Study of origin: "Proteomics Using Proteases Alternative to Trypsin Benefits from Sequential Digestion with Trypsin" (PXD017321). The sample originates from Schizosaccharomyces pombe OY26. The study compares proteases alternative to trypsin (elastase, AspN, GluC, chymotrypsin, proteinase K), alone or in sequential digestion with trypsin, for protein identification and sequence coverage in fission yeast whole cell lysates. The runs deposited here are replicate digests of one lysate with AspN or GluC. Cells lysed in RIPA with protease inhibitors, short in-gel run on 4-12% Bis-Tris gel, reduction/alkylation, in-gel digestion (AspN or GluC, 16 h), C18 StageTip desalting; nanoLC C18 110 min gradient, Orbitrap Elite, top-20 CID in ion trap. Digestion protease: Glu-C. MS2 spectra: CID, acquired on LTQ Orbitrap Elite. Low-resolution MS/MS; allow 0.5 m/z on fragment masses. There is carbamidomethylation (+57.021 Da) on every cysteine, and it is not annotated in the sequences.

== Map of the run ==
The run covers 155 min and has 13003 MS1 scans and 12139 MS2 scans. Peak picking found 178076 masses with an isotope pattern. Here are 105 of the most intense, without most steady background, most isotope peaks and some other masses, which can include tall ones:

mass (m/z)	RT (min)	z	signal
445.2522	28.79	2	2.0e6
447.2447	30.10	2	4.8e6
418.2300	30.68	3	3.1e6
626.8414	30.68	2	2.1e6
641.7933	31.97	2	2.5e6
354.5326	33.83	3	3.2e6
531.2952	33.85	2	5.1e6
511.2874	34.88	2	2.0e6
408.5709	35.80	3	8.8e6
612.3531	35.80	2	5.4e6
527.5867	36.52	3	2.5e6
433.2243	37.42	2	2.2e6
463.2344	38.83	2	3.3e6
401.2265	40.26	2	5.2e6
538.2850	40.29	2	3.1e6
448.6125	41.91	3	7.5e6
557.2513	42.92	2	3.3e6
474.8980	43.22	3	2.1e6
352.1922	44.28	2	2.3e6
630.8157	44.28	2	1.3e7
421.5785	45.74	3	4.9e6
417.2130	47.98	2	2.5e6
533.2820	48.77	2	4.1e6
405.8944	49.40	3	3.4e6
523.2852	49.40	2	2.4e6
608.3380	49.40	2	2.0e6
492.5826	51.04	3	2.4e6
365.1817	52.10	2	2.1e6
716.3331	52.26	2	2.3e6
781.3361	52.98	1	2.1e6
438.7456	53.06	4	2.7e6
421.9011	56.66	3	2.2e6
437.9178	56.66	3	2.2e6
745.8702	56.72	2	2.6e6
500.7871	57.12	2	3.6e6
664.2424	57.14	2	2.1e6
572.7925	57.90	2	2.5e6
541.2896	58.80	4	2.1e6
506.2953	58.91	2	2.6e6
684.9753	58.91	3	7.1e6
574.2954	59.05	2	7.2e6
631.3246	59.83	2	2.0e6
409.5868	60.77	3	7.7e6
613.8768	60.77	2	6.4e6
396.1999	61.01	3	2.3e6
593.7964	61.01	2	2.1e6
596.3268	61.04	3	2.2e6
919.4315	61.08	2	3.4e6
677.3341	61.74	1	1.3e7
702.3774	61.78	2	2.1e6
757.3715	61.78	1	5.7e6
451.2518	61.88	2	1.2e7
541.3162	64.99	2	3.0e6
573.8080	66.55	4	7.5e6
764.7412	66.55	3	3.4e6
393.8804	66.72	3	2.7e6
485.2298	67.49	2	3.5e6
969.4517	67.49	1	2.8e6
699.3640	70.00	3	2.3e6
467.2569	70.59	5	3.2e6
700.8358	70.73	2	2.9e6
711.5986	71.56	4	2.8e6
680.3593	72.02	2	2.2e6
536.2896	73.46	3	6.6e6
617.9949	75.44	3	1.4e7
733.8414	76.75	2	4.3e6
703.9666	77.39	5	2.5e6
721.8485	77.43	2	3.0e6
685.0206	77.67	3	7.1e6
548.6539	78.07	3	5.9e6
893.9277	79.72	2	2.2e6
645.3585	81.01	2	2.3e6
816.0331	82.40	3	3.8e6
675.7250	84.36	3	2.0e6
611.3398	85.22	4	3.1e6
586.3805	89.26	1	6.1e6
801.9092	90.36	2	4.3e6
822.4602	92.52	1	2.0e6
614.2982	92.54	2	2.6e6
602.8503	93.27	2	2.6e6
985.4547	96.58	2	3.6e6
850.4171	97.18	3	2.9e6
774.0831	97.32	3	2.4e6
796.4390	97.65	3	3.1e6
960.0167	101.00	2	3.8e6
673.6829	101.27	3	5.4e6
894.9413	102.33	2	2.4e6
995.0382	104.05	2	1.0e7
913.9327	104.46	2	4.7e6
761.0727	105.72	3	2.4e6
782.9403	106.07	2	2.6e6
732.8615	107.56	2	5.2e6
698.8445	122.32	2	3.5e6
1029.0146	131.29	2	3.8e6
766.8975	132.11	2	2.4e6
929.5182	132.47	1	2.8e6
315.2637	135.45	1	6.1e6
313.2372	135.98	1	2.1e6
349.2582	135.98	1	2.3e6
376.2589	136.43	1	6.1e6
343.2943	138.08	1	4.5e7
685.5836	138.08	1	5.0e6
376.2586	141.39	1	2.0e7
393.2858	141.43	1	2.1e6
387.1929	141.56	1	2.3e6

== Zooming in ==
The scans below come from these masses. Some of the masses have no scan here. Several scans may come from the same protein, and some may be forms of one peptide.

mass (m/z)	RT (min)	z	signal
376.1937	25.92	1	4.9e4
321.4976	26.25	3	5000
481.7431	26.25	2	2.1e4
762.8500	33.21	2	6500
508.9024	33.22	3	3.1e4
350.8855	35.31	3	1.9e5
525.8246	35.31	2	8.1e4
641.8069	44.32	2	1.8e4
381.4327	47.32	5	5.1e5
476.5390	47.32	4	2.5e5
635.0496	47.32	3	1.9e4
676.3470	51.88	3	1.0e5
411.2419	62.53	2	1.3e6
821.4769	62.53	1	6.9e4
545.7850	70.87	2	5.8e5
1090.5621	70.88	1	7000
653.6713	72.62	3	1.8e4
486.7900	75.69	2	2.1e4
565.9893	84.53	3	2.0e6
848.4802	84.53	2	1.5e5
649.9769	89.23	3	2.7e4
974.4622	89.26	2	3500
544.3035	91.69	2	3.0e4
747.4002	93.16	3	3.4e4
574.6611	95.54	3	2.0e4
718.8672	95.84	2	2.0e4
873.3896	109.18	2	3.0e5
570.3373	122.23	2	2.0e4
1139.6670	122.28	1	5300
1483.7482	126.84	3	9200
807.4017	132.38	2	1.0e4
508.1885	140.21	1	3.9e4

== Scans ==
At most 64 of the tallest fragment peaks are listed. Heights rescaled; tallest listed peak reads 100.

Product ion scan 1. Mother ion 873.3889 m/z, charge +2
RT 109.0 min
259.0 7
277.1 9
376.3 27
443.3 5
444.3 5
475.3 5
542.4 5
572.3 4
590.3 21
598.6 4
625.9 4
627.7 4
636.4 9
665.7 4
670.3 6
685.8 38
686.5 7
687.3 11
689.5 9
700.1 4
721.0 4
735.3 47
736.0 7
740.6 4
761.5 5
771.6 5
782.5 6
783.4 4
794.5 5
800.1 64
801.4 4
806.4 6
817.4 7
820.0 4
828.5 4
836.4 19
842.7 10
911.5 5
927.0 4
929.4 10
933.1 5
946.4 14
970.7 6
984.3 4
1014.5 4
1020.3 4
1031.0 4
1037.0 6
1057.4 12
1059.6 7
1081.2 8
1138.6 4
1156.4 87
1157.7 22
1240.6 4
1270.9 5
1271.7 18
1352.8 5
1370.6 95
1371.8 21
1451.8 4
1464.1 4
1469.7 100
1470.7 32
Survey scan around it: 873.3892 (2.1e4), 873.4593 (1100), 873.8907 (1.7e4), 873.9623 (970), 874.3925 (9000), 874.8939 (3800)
Candidates:
* (ac)-SEQGDQIEQVDVVEE | 99%
From: Small ribosomal subunit protein eS12A (rps1201, O14062)
Identified fragments:
m/z 1469.7: b13+
m/z 1370.6: b12+
m/z 1156.4: b10+
m/z 1470.7: b13+ 13C
m/z 376.3: y3+
m/z 590.3: y5+
m/z 1371.8: b12+ 13C
m/z 1271.7: b11+
m/z 946.4: y8+
m/z 1057.4: b9+
m/z 687.3: b6+
m/z 929.4: b8+
m/z 277.1: y2+
m/z 689.5: y6+
m/z 817.4: y7+
m/z 1059.6: y9+
m/z 782.5: b7-H2O+
m/z 670.3: b6-NH3+
m/z 475.3: y4+
m/z 1352.8: b12-H2O+
m/z 911.5: b8-H2O+
m/z 542.4: b5-NH3+
m/z 1138.6: b10-H2O+
m/z 572.3: y5-H2O+
m/z 1451.8: b13-H2O+

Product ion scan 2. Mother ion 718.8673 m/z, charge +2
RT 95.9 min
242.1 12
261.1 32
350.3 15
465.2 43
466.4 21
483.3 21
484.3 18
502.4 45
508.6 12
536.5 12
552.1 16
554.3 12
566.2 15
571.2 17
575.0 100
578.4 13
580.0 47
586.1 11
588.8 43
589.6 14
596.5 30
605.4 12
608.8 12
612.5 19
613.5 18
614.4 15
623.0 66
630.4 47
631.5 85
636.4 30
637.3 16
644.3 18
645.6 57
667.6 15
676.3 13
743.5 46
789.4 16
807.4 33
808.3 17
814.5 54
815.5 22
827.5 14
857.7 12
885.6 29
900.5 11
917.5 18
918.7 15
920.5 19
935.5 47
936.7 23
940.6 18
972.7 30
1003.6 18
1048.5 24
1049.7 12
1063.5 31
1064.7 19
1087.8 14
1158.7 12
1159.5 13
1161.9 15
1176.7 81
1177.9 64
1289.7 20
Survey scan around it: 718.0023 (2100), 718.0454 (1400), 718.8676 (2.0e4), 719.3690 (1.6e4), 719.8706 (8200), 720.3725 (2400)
Candidates:
* YGEDSAALQKLLE | 99%
From: Small ribosomal subunit protein eS12A (rps1201, O14062)
Identified fragments:
m/z 1176.7: b11+
m/z 645.6: b12++
m/z 814.5: y7+
m/z 935.5: b9+
m/z 630.4: y5+
m/z 743.5: y6+
m/z 502.4: y4+
m/z 465.2: b4+
m/z 588.8: b11++
m/z 807.4: b8+
m/z 261.1: y2+
m/z 1063.5: b10+
m/z 972.7: y9+
m/z 885.6: y8+
m/z 815.5: y7+ 13C
m/z 1289.7: b12+
m/z 1064.7: b10+ 13C
m/z 808.3: b8+ 13C
m/z 552.1: b5+
m/z 789.4: b8-H2O+
m/z 676.3: b7-H2O+
m/z 608.8: y11++

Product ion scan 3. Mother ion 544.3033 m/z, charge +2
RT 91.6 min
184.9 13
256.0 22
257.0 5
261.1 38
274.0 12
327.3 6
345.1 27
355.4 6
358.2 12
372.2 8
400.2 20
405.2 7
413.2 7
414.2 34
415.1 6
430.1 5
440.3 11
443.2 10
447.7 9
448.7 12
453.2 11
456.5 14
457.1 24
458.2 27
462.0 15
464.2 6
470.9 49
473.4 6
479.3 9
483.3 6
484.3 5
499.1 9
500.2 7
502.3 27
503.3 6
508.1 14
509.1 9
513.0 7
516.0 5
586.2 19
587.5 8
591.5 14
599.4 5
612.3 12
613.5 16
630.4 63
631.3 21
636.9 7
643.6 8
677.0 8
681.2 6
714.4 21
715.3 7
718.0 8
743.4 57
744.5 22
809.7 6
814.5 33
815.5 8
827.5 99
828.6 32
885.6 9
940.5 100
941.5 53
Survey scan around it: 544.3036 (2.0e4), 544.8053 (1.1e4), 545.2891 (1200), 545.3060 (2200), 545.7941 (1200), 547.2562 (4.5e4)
Against scan 2, this peptide measures about 349.13 Da lighter. The peaks in common include scan 2's y2+, y4+, y5+, y6+, y7+ and y8+. Moved by the same mass, divided by the ion's charge: that scan's b8+ to 458.2 (b5+ here), b9+ to 586.2 (b6+ here), b10+ to 714.4 (b7+ here), b11+ to 827.5 (b8+ here), b11++ to 414.2 (b8++ here).
Candidates:
* DSAALQKLLE | 99%
From: Small ribosomal subunit protein eS12A (rps1201, O14062)
Identified fragments:
m/z 940.5: b9+
m/z 827.5: b8+
m/z 630.4: y5+
m/z 743.4: y6+
m/z 941.5: b9+ 13C
m/z 470.9: b9++
m/z 261.1: y2+
m/z 414.2: b8++
m/z 814.5: y7+
m/z 828.6: b8+ 13C
m/z 502.3: y4+
m/z 345.1: b4+
m/z 458.2: b5+
m/z 256.0: b3-H2O+
m/z 744.5: y6+ 13C
m/z 631.3: y5+ 13C
m/z 714.4: b7+
m/z 586.2: b6+
m/z 274.0: b3+
m/z 612.3: y5-H2O+
m/z 440.3: b5-H2O+
m/z 443.2: y8++
m/z 885.6: y8+
m/z 815.5: y7+ 13C
m/z 372.2: y6++
m/z 715.3: b7+ 13C
m/z 503.3: y4+ 13C

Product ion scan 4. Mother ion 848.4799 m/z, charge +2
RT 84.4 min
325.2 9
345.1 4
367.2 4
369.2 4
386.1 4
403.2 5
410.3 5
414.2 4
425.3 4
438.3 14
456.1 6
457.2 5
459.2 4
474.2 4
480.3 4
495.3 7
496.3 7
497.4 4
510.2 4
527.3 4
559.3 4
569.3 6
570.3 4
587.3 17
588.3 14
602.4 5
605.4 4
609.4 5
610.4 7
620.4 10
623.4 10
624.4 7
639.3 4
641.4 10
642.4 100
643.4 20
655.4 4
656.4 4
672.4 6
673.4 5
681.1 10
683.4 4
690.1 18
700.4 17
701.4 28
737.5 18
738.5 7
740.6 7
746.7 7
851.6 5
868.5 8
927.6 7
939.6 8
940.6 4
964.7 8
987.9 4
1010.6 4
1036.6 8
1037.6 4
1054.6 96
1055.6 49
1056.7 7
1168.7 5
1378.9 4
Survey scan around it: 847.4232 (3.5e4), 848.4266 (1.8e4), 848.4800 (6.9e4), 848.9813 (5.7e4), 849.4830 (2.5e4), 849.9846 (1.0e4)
Candidates:
* SETPLIKVADPKVLGE | 99%
From: Small ribosomal subunit protein eS12A (rps1201, O14062)
Identified fragments:
m/z 642.4: y6+
m/z 1054.6: b10+
m/z 1055.6: y10+
m/z 643.4: y6+ 13C
m/z 690.1: y13++ or b13++
m/z 737.5: b14-H2O++
m/z 641.4: b6+
m/z 681.1: y13-H2O++ or b13-H2O++
m/z 623.4: b6-H2O+
m/z 939.6: b9+
m/z 1036.6: b10-H2O+
m/z 868.5: b8+
m/z 927.6: y9+
m/z 1056.7: y10+ 13C
m/z 851.6: b8-NH3+
m/z 1168.7: y11+
m/z 510.2: b5-H2O+
m/z 527.3: y5-H2O+
m/z 940.6: b9+ 13C

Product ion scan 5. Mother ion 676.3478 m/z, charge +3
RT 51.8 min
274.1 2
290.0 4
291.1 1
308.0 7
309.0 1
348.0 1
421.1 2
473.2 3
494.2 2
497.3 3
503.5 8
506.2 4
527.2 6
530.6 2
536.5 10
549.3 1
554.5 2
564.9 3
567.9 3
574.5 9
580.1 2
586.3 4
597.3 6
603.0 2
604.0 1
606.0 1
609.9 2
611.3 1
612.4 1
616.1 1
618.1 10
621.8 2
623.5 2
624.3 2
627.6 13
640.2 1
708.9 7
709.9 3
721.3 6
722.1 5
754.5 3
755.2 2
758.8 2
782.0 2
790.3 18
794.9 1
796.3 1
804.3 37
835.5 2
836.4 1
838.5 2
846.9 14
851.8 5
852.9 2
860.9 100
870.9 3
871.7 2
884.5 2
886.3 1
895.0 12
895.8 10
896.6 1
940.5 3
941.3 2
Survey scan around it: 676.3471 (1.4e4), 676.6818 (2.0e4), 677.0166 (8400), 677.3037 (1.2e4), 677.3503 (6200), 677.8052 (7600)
Candidates:
* ASKALDRRQAHLCVLCE | 98%
From: Small ribosomal subunit protein eS12A (rps1201, O14062) (or a close relative)
Identified fragments:
m/z 860.9: b15++
m/z 804.3: b14++
m/z 627.6: b16+++
m/z 536.5: b14+++
m/z 618.1: b11++
m/z 308.0: y2+
m/z 721.3: y11++
m/z 586.3: b6+
m/z 754.5: b13++
m/z 870.9: y14++
m/z 940.5: b16++

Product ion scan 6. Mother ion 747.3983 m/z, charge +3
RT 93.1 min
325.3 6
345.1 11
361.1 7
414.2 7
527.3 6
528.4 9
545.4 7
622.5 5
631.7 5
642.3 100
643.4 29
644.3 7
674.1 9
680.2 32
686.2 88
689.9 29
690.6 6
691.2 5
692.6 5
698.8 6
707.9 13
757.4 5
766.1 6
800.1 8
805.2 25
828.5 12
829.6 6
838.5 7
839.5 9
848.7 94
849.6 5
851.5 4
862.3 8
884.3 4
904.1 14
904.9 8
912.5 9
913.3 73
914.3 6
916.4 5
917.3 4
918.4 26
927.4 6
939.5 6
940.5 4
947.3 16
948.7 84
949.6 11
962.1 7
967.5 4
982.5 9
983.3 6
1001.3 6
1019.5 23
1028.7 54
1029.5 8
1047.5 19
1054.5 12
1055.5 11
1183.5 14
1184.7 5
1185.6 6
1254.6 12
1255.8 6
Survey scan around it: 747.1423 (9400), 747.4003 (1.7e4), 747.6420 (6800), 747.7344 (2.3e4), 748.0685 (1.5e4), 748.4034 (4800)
Compared with scan 4, this peptide measures about 544.23 Da heavier. The peaks in common include scan 4's y6+ and y9+. Moved by the same mass: scan 4's b6+ to 1185.6 (b11+ here).
Candidates:
* ALCAESETPLIKVADPKVLGE | 99%
From: Small ribosomal subunit protein eS12A (rps1201, O14062)
Identified fragments:
m/z 642.3: y6+
m/z 848.7: y16++ or b16++
m/z 686.2: y19+++
m/z 948.7: y18++
m/z 913.3: y17++
m/z 1028.7: y19++
m/z 689.9: y13++
m/z 643.4: y6+ 13C
m/z 805.2: y15++
m/z 1019.5: y19-H2O++
m/z 1047.5: b20++
m/z 1054.5: b10-H2O+
m/z 828.5: y8+
m/z 345.1: b3+
m/z 839.5: b16-H2O++ or y16-H2O++
m/z 912.5: b17++
m/z 800.1: b15++
m/z 862.3: b8+
m/z 962.1: b18++
m/z 1185.6: b11+
m/z 927.4: y9+
m/z 829.6: y8+ 13C
m/z 757.4: y7+

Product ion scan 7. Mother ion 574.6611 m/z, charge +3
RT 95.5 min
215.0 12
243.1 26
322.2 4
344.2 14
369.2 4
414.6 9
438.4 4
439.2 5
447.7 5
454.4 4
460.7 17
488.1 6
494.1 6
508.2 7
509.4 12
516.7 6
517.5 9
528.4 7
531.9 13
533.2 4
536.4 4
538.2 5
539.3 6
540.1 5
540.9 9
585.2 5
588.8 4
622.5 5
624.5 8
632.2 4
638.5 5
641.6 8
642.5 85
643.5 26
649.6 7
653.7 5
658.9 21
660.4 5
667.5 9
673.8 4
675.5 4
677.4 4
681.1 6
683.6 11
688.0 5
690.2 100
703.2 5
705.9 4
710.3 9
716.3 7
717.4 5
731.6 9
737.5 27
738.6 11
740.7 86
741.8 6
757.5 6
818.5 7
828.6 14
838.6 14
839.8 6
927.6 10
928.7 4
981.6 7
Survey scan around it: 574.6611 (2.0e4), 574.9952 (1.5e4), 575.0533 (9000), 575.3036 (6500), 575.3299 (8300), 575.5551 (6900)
Against scan 4, the neutral mass is about 26.02 Da heavier. Shared peaks include that scan's y6+ and y9+. Moved by the same mass: that scan's b6+ to 667.5.
Candidates:
* (+26)-SETPLIKVADPKVLGE | 75%
From: Small ribosomal subunit protein eS12A (rps1201, O14062), if the peptide is right
Identified fragments:
m/z 690.2: y13++
m/z 740.7: y14++
m/z 642.5: y6+
m/z 643.5: y6+ 13C
m/z 243.1: b2+
m/z 460.7: y13+++
m/z 828.6: y8+
m/z 344.2: b3+
m/z 531.9: b10-H2O++
m/z 927.6: y9+
m/z 731.6: y14-H2O++
m/z 414.6: y8++
m/z 667.5: b6+
m/z 540.9: b10++
m/z 641.6: y12++
m/z 624.5: y6-H2O+
m/z 757.5: y7+
m/z 928.7: y9+ 13C

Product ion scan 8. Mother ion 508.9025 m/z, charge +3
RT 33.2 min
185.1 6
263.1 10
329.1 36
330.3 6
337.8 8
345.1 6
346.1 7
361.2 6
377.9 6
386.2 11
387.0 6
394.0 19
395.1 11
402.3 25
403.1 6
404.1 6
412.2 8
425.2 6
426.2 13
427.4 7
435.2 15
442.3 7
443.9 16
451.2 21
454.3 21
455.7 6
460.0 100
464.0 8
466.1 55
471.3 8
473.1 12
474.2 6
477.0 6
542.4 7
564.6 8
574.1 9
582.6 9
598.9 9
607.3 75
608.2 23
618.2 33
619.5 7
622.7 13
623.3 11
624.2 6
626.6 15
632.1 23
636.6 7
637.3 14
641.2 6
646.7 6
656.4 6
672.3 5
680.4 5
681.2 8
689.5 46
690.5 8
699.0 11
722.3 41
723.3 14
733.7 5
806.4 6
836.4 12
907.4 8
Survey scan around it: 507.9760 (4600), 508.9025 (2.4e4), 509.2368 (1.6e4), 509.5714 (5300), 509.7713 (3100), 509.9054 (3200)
Candidates:
* RGDYDDNAKKVDE | 99%
From: Nucleoporin nup189 (nup189, Q9UTK4)
Identified fragments:
m/z 460.0: y8++
m/z 607.3: b5+
m/z 689.5: b12++ or y6+
m/z 722.3: b6+
m/z 329.1: b3+
m/z 618.2: y5+
m/z 402.3: y7++
m/z 608.2: b5+ 13C
m/z 632.1: b11++
m/z 454.3: b8++
m/z 723.3: b6+ 13C
m/z 836.4: b7+
m/z 263.1: y2+
m/z 598.9: y10++
m/z 582.6: b10++
m/z 907.4: b8+
m/z 656.4: y11++

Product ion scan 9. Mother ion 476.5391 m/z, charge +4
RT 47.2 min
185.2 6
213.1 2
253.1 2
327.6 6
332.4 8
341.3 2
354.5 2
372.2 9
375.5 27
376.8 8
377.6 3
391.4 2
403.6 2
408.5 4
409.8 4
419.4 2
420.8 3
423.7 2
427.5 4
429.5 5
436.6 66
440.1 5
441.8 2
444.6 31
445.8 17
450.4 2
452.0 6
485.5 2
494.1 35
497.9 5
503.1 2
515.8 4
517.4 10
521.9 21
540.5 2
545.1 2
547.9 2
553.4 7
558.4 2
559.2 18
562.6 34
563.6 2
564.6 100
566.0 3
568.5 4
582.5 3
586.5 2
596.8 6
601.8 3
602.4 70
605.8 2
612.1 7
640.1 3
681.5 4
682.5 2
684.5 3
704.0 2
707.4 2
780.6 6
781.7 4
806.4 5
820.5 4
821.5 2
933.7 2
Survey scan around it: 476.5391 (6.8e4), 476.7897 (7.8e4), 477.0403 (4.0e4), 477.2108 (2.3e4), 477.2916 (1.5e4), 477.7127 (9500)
Candidates:
* VLKRALVHDGLARGIRE | 99%
From: Small ribosomal subunit protein eS12A (rps1201, O14062) (or a close relative)
Identified fragments:
m/z 564.6: y15+++
m/z 436.6: y8++
m/z 494.1: y9++
m/z 562.6: y10++
m/z 375.5: y10+++
m/z 521.9: y14+++
m/z 612.1: y11++
m/z 780.6: b7+
m/z 185.2: a2+
m/z 568.5: b5+
m/z 781.7: b7+ 13C
m/z 681.5: b6+
m/z 704.0: y13++

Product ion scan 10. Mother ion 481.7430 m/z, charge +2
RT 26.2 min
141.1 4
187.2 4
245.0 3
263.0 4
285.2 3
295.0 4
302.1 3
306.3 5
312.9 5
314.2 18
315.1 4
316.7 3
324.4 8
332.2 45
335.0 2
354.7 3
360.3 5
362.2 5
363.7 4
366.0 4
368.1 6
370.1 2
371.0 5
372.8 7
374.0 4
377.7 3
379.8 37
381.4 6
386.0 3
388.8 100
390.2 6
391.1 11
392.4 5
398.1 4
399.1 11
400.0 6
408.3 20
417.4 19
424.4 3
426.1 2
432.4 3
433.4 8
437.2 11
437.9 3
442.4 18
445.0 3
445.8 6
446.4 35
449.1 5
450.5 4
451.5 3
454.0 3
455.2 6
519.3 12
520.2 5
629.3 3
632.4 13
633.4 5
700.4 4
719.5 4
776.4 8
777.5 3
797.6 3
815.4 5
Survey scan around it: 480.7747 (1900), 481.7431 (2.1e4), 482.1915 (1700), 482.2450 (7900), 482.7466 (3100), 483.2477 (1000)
Candidates:
* ADGSLKKDE | 99%
From: Nucleoporin nup189 (nup189, Q9UTK4)
Identified fragments:
m/z 388.8: y7++
m/z 379.8: y7-H2O++
m/z 446.4: y8++
m/z 408.3: b8++
m/z 632.4: y5+
m/z 519.3: y4+
m/z 437.2: y8-H2O++
m/z 391.1: y3+
m/z 776.4: y7+
m/z 520.2: y4+ 13C
m/z 815.4: b8+
m/z 633.4: y5+ 13C
m/z 187.2: b2+
m/z 263.0: y2+
m/z 719.5: y6+
m/z 700.4: b7+
m/z 777.5: y7+ 13C
m/z 245.0: y2-H2O+

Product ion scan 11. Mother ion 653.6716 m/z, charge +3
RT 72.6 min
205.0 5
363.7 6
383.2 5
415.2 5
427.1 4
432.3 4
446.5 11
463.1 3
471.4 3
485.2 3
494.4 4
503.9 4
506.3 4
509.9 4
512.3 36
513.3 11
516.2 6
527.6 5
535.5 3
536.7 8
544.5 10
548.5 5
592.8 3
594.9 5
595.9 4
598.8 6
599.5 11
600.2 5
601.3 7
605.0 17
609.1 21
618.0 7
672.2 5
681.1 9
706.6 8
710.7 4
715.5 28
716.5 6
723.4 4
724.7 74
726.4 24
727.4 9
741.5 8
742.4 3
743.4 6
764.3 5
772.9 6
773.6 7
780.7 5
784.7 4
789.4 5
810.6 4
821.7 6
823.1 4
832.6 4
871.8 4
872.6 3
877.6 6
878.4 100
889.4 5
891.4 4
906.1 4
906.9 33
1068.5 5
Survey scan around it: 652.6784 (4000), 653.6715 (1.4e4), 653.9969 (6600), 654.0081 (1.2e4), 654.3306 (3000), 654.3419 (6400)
Candidates:
* RKICAVYPVEGSSPPLGE | 99%
From: Nucleoporin nup189 (nup189, Q9UTK4)
Identified fragments:
m/z 878.4: b16++
m/z 724.7: b13++
m/z 512.3: y5+
m/z 906.9: b17++
m/z 715.5: b13-H2O++
m/z 726.4: y8-NH3+
m/z 609.1: b10++
m/z 605.0: b17+++
m/z 513.3: y5+ 13C
m/z 599.5: y6+
m/z 446.5: b7++
m/z 544.5: b9++
m/z 681.1: b12++
m/z 727.4: y8-NH3+ 13C
m/z 743.4: y8+
m/z 1068.5: y11+
m/z 415.2: y4+
m/z 205.0: y2+
m/z 891.4: b7+

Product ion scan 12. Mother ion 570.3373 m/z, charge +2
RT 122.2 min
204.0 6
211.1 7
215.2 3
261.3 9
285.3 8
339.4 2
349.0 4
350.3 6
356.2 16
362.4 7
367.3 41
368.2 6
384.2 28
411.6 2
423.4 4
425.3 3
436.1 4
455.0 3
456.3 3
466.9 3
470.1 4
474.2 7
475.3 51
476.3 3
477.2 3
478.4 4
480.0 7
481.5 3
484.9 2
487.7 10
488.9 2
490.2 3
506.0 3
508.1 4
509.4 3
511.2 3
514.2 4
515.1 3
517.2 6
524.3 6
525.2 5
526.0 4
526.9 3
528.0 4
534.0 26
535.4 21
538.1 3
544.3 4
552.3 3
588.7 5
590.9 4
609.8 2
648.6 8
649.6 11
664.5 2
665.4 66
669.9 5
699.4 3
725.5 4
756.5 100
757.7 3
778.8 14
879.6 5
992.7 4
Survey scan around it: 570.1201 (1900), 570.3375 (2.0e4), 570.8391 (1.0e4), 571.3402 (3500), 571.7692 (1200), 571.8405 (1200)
Candidates:
* GLNVPAIITLE | 99%
From: Nucleoporin nup189 (nup189, Q9UTK4)
Identified fragments:
m/z 756.5: y7+
m/z 665.4: b7+
m/z 475.3: y4+
m/z 367.3: b4-NH3+
m/z 384.2: b4+
m/z 535.4: b6-NH3+
m/z 356.2: a4+
m/z 778.8: b8+
m/z 261.3: y2+
m/z 285.3: b3+
m/z 648.6: b7-NH3+
m/z 362.4: y3+
m/z 368.2: b4-NH3+ 13C
m/z 879.6: b9+
m/z 992.7: b10+
m/z 757.7: y7+ 13C
m/z 481.5: b5+
m/z 476.3: y4+ 13C
m/z 552.3: b6+

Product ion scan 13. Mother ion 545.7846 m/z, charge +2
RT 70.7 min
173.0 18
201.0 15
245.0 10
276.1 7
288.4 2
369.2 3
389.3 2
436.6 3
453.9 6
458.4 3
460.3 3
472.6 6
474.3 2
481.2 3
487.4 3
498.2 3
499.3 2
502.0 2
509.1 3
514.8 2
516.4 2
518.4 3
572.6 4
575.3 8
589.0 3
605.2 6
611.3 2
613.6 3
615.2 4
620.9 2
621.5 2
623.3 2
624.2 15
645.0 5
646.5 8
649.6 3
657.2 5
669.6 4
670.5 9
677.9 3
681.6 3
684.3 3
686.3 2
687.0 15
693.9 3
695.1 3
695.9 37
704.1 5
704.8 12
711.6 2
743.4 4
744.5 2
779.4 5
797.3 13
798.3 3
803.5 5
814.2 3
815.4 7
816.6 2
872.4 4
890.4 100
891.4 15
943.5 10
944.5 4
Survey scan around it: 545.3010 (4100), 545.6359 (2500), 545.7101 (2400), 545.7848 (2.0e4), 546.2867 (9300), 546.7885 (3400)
Candidates:
* TVSVEDALKE | 99%
From: Small ribosomal subunit protein eS12A (rps1201, O14062)
Identified fragments:
m/z 890.4: y8+
m/z 173.0: a2+
m/z 891.4: y8+ 13C
m/z 201.0: b2+
m/z 797.3: b8-H2O+
m/z 943.5: b9+
m/z 575.3: y5+
m/z 276.1: y2+
m/z 815.4: b8+
m/z 803.5: y7+
m/z 944.5: b9+ 13C
m/z 872.4: y8-H2O+
m/z 369.2: b4-H2O+
m/z 460.3: y4+
m/z 498.2: b5-H2O+
m/z 798.3: b8-H2O+ 13C
m/z 684.3: b7-H2O+
m/z 686.3: y6-H2O+
m/z 816.6: b8+ 13C
m/z 389.3: y3+

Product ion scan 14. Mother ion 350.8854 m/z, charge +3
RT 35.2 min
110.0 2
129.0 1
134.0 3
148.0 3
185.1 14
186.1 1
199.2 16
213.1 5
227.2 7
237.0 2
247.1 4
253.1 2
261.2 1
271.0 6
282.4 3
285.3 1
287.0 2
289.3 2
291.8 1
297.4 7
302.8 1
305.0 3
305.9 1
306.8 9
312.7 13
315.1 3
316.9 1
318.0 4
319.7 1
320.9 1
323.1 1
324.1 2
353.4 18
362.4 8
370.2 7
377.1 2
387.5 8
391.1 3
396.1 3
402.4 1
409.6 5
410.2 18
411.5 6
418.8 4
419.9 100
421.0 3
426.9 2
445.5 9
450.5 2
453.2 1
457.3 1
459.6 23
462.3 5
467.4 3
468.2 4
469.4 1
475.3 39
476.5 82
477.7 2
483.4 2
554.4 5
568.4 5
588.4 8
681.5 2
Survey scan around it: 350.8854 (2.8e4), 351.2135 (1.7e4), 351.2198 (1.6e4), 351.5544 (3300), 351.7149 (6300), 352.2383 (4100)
Candidates:
* VLKRALVHD | 99%
From: Small ribosomal subunit protein eS12A (rps1201, O14062) (or a close relative)
Identified fragments:
m/z 419.9: y7++
m/z 476.5: y8++
m/z 459.6: b8++
m/z 185.1: a2+
m/z 306.8: b8+++
m/z 370.2: y3+
m/z 554.4: y5+
m/z 568.4: b5+
m/z 213.1: b2+
m/z 134.0: y1+
m/z 681.5: b6+

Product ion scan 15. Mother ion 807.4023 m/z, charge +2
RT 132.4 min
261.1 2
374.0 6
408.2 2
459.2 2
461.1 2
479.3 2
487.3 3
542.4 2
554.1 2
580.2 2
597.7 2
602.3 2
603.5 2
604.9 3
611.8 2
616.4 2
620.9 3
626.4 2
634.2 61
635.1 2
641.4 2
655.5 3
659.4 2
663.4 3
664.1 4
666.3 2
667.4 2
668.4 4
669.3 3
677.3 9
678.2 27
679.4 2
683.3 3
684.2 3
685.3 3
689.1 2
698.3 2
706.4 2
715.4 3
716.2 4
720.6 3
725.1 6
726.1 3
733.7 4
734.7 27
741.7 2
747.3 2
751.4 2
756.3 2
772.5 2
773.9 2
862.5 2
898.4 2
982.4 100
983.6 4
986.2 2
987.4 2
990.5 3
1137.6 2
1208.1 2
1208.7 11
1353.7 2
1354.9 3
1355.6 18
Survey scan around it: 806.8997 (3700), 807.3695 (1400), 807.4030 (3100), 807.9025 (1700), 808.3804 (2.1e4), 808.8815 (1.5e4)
Candidates: no peptide assigned

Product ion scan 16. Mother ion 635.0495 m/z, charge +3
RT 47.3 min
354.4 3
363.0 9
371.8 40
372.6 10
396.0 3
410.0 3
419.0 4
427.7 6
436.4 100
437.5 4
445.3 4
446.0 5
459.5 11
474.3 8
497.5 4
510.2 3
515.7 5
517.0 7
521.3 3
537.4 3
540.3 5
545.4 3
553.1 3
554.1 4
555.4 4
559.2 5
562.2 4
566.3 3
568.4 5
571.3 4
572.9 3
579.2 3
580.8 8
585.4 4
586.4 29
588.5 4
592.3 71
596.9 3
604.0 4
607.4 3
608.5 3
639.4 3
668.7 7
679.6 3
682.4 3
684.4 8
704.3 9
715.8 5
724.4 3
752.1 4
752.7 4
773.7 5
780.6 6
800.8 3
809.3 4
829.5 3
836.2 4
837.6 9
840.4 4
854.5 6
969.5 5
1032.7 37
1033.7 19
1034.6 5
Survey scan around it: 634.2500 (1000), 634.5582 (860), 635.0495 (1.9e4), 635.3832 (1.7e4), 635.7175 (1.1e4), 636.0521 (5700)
Same neutral mass as scan 9, in a different charge state and at about the same time. Recurring here: that scan's b5+, b7+, y8++ and y13++.
Candidates:
* VLKRALVHDGLARGIRE | 99%
From: Small ribosomal subunit protein eS12A (rps1201, O14062) (or a close relative)
Identified fragments:
m/z 436.4: y8++
m/z 1032.7: b9+
m/z 586.4: b16+++
m/z 1033.7: b9+ 13C
m/z 459.5: b8++
m/z 704.3: y13++
m/z 474.3: y4+
m/z 780.6: b7+
m/z 568.4: b5+
m/z 497.5: b4+

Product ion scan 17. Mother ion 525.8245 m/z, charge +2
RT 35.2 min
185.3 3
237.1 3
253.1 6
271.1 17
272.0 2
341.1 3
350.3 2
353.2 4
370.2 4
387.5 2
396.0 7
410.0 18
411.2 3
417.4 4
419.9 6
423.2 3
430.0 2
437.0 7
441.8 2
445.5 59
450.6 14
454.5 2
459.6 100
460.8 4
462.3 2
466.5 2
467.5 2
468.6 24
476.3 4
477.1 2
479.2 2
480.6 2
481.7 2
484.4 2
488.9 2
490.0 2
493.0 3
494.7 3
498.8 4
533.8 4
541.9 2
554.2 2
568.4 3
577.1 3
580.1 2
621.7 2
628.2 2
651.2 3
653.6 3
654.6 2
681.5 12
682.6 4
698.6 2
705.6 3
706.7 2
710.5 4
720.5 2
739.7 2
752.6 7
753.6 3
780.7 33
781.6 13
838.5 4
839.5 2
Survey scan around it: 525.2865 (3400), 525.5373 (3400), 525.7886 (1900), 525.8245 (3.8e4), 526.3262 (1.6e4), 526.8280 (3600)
The same neutral mass as scan 14, at another charge and at about the same time. Shared peaks include that scan's b5+, b6+, b8++ and y3+.
Candidates:
* VLKRALVHD | 99%
From: Small ribosomal subunit protein eS12A (rps1201, O14062) (or a close relative)
Identified fragments:
m/z 459.6: b8++
m/z 780.7: b7+
m/z 271.1: y2+
m/z 450.6: b8-H2O++
m/z 781.6: b7+ 13C
m/z 681.5: b6+
m/z 752.6: a7+
m/z 253.1: y2-H2O+
m/z 370.2: y3+
m/z 682.6: b6+ 13C
m/z 838.5: y7+
m/z 710.5: y6+
m/z 185.3: a2+
m/z 568.4: b5+
m/z 653.6: a6+
m/z 839.5: y7+ 13C

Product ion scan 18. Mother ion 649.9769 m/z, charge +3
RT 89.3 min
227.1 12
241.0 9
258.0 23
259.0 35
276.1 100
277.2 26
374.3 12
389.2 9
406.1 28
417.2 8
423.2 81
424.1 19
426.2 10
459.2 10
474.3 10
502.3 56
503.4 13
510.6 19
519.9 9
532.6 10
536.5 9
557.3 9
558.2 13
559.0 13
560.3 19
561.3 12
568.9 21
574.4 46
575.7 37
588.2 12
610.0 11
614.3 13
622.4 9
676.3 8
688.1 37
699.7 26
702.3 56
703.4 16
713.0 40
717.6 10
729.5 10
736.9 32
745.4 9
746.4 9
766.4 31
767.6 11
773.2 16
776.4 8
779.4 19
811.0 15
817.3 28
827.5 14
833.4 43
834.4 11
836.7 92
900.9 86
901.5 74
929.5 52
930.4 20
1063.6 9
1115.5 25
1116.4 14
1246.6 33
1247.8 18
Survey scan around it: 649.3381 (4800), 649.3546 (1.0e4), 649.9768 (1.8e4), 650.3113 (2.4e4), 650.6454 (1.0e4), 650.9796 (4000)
Candidates:
* HVVLSDDYWMKPSIEE | 99%
From: Nucleoporin nup189 (nup189, Q9UTK4)
Identified fragments:
m/z 836.7: b14++
m/z 900.9: b15++
m/z 702.3: y6+
m/z 929.5: b8+
m/z 574.4: y5+
m/z 833.4: y7+
m/z 688.1: b11++
m/z 1246.6: b10+
m/z 766.4: b7+
m/z 1115.5: b9+
m/z 930.4: b8+ 13C
m/z 510.6: y8++
m/z 703.4: y6+ 13C
m/z 1116.4: b9+ 13C
m/z 827.5: b14-H2O++
m/z 558.2: b9++ or b14+++
m/z 767.6: b7+ 13C
m/z 834.4: y7+ 13C
m/z 459.2: y4-H2O+ or b11+++
m/z 417.2: y7++

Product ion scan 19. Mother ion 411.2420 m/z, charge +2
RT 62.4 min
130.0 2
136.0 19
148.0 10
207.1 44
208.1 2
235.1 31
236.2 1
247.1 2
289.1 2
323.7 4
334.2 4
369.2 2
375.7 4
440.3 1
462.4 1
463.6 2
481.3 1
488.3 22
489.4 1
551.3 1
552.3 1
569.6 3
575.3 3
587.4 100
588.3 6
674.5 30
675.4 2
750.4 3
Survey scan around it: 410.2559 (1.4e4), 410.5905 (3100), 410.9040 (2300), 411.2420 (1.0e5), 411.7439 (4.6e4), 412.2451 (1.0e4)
Candidates:
* AYVKLVE | 99%
From: Small ribosomal subunit protein eS12A (rps1201, O14062) (or a close relative)
Identified fragments:
m/z 587.4: y5+
m/z 207.1: a2+
m/z 235.1: b2+
m/z 674.5: b6+
m/z 488.3: y4+
m/z 136.0: Y immonium
m/z 148.0: y1+
m/z 588.3: y5+ 13C
m/z 334.2: b3+
m/z 375.7: y6++
m/z 575.3: b5+
m/z 750.4: y6+
m/z 675.4: b6+ 13C
m/z 247.1: y2+
m/z 489.4: y4+ 13C

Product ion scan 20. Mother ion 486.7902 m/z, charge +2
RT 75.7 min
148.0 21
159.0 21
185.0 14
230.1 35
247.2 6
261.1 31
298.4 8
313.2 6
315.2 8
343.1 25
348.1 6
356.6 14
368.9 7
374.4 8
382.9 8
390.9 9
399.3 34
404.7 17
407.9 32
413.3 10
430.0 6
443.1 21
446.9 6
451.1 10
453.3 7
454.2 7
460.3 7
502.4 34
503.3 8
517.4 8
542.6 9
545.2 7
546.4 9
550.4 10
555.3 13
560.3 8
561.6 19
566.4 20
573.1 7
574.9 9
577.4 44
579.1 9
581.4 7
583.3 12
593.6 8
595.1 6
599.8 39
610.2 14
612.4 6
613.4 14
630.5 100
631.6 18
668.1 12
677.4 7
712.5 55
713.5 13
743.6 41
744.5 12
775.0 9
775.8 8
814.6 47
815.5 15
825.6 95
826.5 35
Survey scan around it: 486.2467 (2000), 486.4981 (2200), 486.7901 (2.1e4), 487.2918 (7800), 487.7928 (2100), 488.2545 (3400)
Relative to scan 3, this peptide measures about 115.03 Da lighter. The peaks in common include scan 3's y2+, y4+, y5+, y6+ and y7+. Moved by the same mass: that scan's b3+ to 159.0 (b2+ here), b4+ to 230.1 (b3+ here), b8+ to 712.5 (b7+ here), b9+ to 825.6 (b8+ here).
Candidates:
* SAALQKLLE | 99%
From: Small ribosomal subunit protein eS12A (rps1201, O14062)
Identified fragments:
m/z 630.5: y5+
m/z 825.6: b8+
m/z 712.5: b7+
m/z 814.6: y7+
m/z 743.6: y6+
m/z 230.1: b3+
m/z 826.5: b8+ 13C
m/z 502.4: y4+
m/z 407.9: y7++
m/z 261.1: y2+
m/z 148.0: y1+
m/z 159.0: b2+
m/z 631.6: y5+ 13C
m/z 815.5: y7+ 13C
m/z 613.4: y5-NH3+
m/z 713.5: b7+ 13C
m/z 744.5: y6+ 13C
m/z 503.3: y4+ 13C
m/z 374.4: y3+
m/z 581.4: b6-H2O+
m/z 453.3: b5-H2O+
m/z 612.4: y5-H2O+

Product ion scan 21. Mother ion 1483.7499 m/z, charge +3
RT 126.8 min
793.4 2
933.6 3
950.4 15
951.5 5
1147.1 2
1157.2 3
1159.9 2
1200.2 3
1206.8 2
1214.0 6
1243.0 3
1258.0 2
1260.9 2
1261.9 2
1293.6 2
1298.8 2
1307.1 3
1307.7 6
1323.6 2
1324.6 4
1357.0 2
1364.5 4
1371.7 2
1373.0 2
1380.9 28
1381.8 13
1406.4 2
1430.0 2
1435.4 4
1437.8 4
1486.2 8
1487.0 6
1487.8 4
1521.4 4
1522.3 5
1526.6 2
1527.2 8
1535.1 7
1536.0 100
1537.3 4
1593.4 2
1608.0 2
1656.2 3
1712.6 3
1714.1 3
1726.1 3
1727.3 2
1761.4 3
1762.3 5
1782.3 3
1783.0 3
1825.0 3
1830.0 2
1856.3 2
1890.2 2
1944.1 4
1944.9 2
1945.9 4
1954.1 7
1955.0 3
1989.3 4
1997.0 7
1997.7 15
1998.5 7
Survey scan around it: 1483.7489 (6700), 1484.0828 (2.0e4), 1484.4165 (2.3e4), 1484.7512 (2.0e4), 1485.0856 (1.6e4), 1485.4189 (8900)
Candidates: unidentified

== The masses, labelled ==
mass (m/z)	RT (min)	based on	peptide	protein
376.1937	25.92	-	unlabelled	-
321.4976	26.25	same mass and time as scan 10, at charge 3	ADGSLKKDE	nup189
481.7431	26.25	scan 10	ADGSLKKDE	nup189
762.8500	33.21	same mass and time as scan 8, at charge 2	RGDYDDNAKKVDE	nup189
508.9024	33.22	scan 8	RGDYDDNAKKVDE	nup189
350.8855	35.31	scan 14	VLKRALVHD	rps1201 (or a close relative)
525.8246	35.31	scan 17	VLKRALVHD	rps1201 (or a close relative)
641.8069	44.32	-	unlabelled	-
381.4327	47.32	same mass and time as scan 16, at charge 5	VLKRALVHDGLARGIRE	rps1201 (or a close relative)
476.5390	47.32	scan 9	VLKRALVHDGLARGIRE	rps1201 (or a close relative)
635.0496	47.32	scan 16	VLKRALVHDGLARGIRE	rps1201 (or a close relative)
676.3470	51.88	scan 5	ASKALDRRQAHLCVLCE	rps1201 (or a close relative)
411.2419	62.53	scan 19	AYVKLVE	rps1201 (or a close relative)
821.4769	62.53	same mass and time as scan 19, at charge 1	AYVKLVE	rps1201 (or a close relative)
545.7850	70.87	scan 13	TVSVEDALKE	rps1201
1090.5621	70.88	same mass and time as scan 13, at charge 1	TVSVEDALKE	rps1201
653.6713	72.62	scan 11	RKICAVYPVEGSSPPLGE	nup189
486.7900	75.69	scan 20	SAALQKLLE	rps1201
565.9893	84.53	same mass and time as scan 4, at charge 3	SETPLIKVADPKVLGE	rps1201
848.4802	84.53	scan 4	SETPLIKVADPKVLGE	rps1201
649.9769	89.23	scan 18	HVVLSDDYWMKPSIEE	nup189
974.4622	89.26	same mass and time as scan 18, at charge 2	HVVLSDDYWMKPSIEE	nup189
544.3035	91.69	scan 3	DSAALQKLLE	rps1201
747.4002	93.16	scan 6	ALCAESETPLIKVADPKVLGE	rps1201
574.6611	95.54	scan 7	(+26)-SETPLIKVADPKVLGE (uncertain)	rps1201, if the peptide is right
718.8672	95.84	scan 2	YGEDSAALQKLLE	rps1201
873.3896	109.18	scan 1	(ac)-SEQGDQIEQVDVVEE	rps1201
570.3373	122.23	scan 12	GLNVPAIITLE	nup189
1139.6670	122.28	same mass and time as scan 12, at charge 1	GLNVPAIITLE	nup189
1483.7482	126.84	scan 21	unlabelled	-
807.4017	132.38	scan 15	unlabelled	-
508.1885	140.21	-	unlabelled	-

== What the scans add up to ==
- Scans 1, 2, 3, 4, 5, 6, 9, 13, 14, 16, 17, 19 and 20: 11 peptides of Small ribosomal subunit protein eS12A (rps1201, O14062). These scans cover residues 2-16, 26-69, 75-102 and 129-141 of its 145 residues. 4 of the peptides could also come from a close relative. Scan 7 may belong here too.
- Scans 8, 10, 11, 12 and 18: 5 peptides of Nucleoporin nup189 (nup189, Q9UTK4). These scans cover residues 809-833, 884-912 and 1058-1070 of its 1807 residues.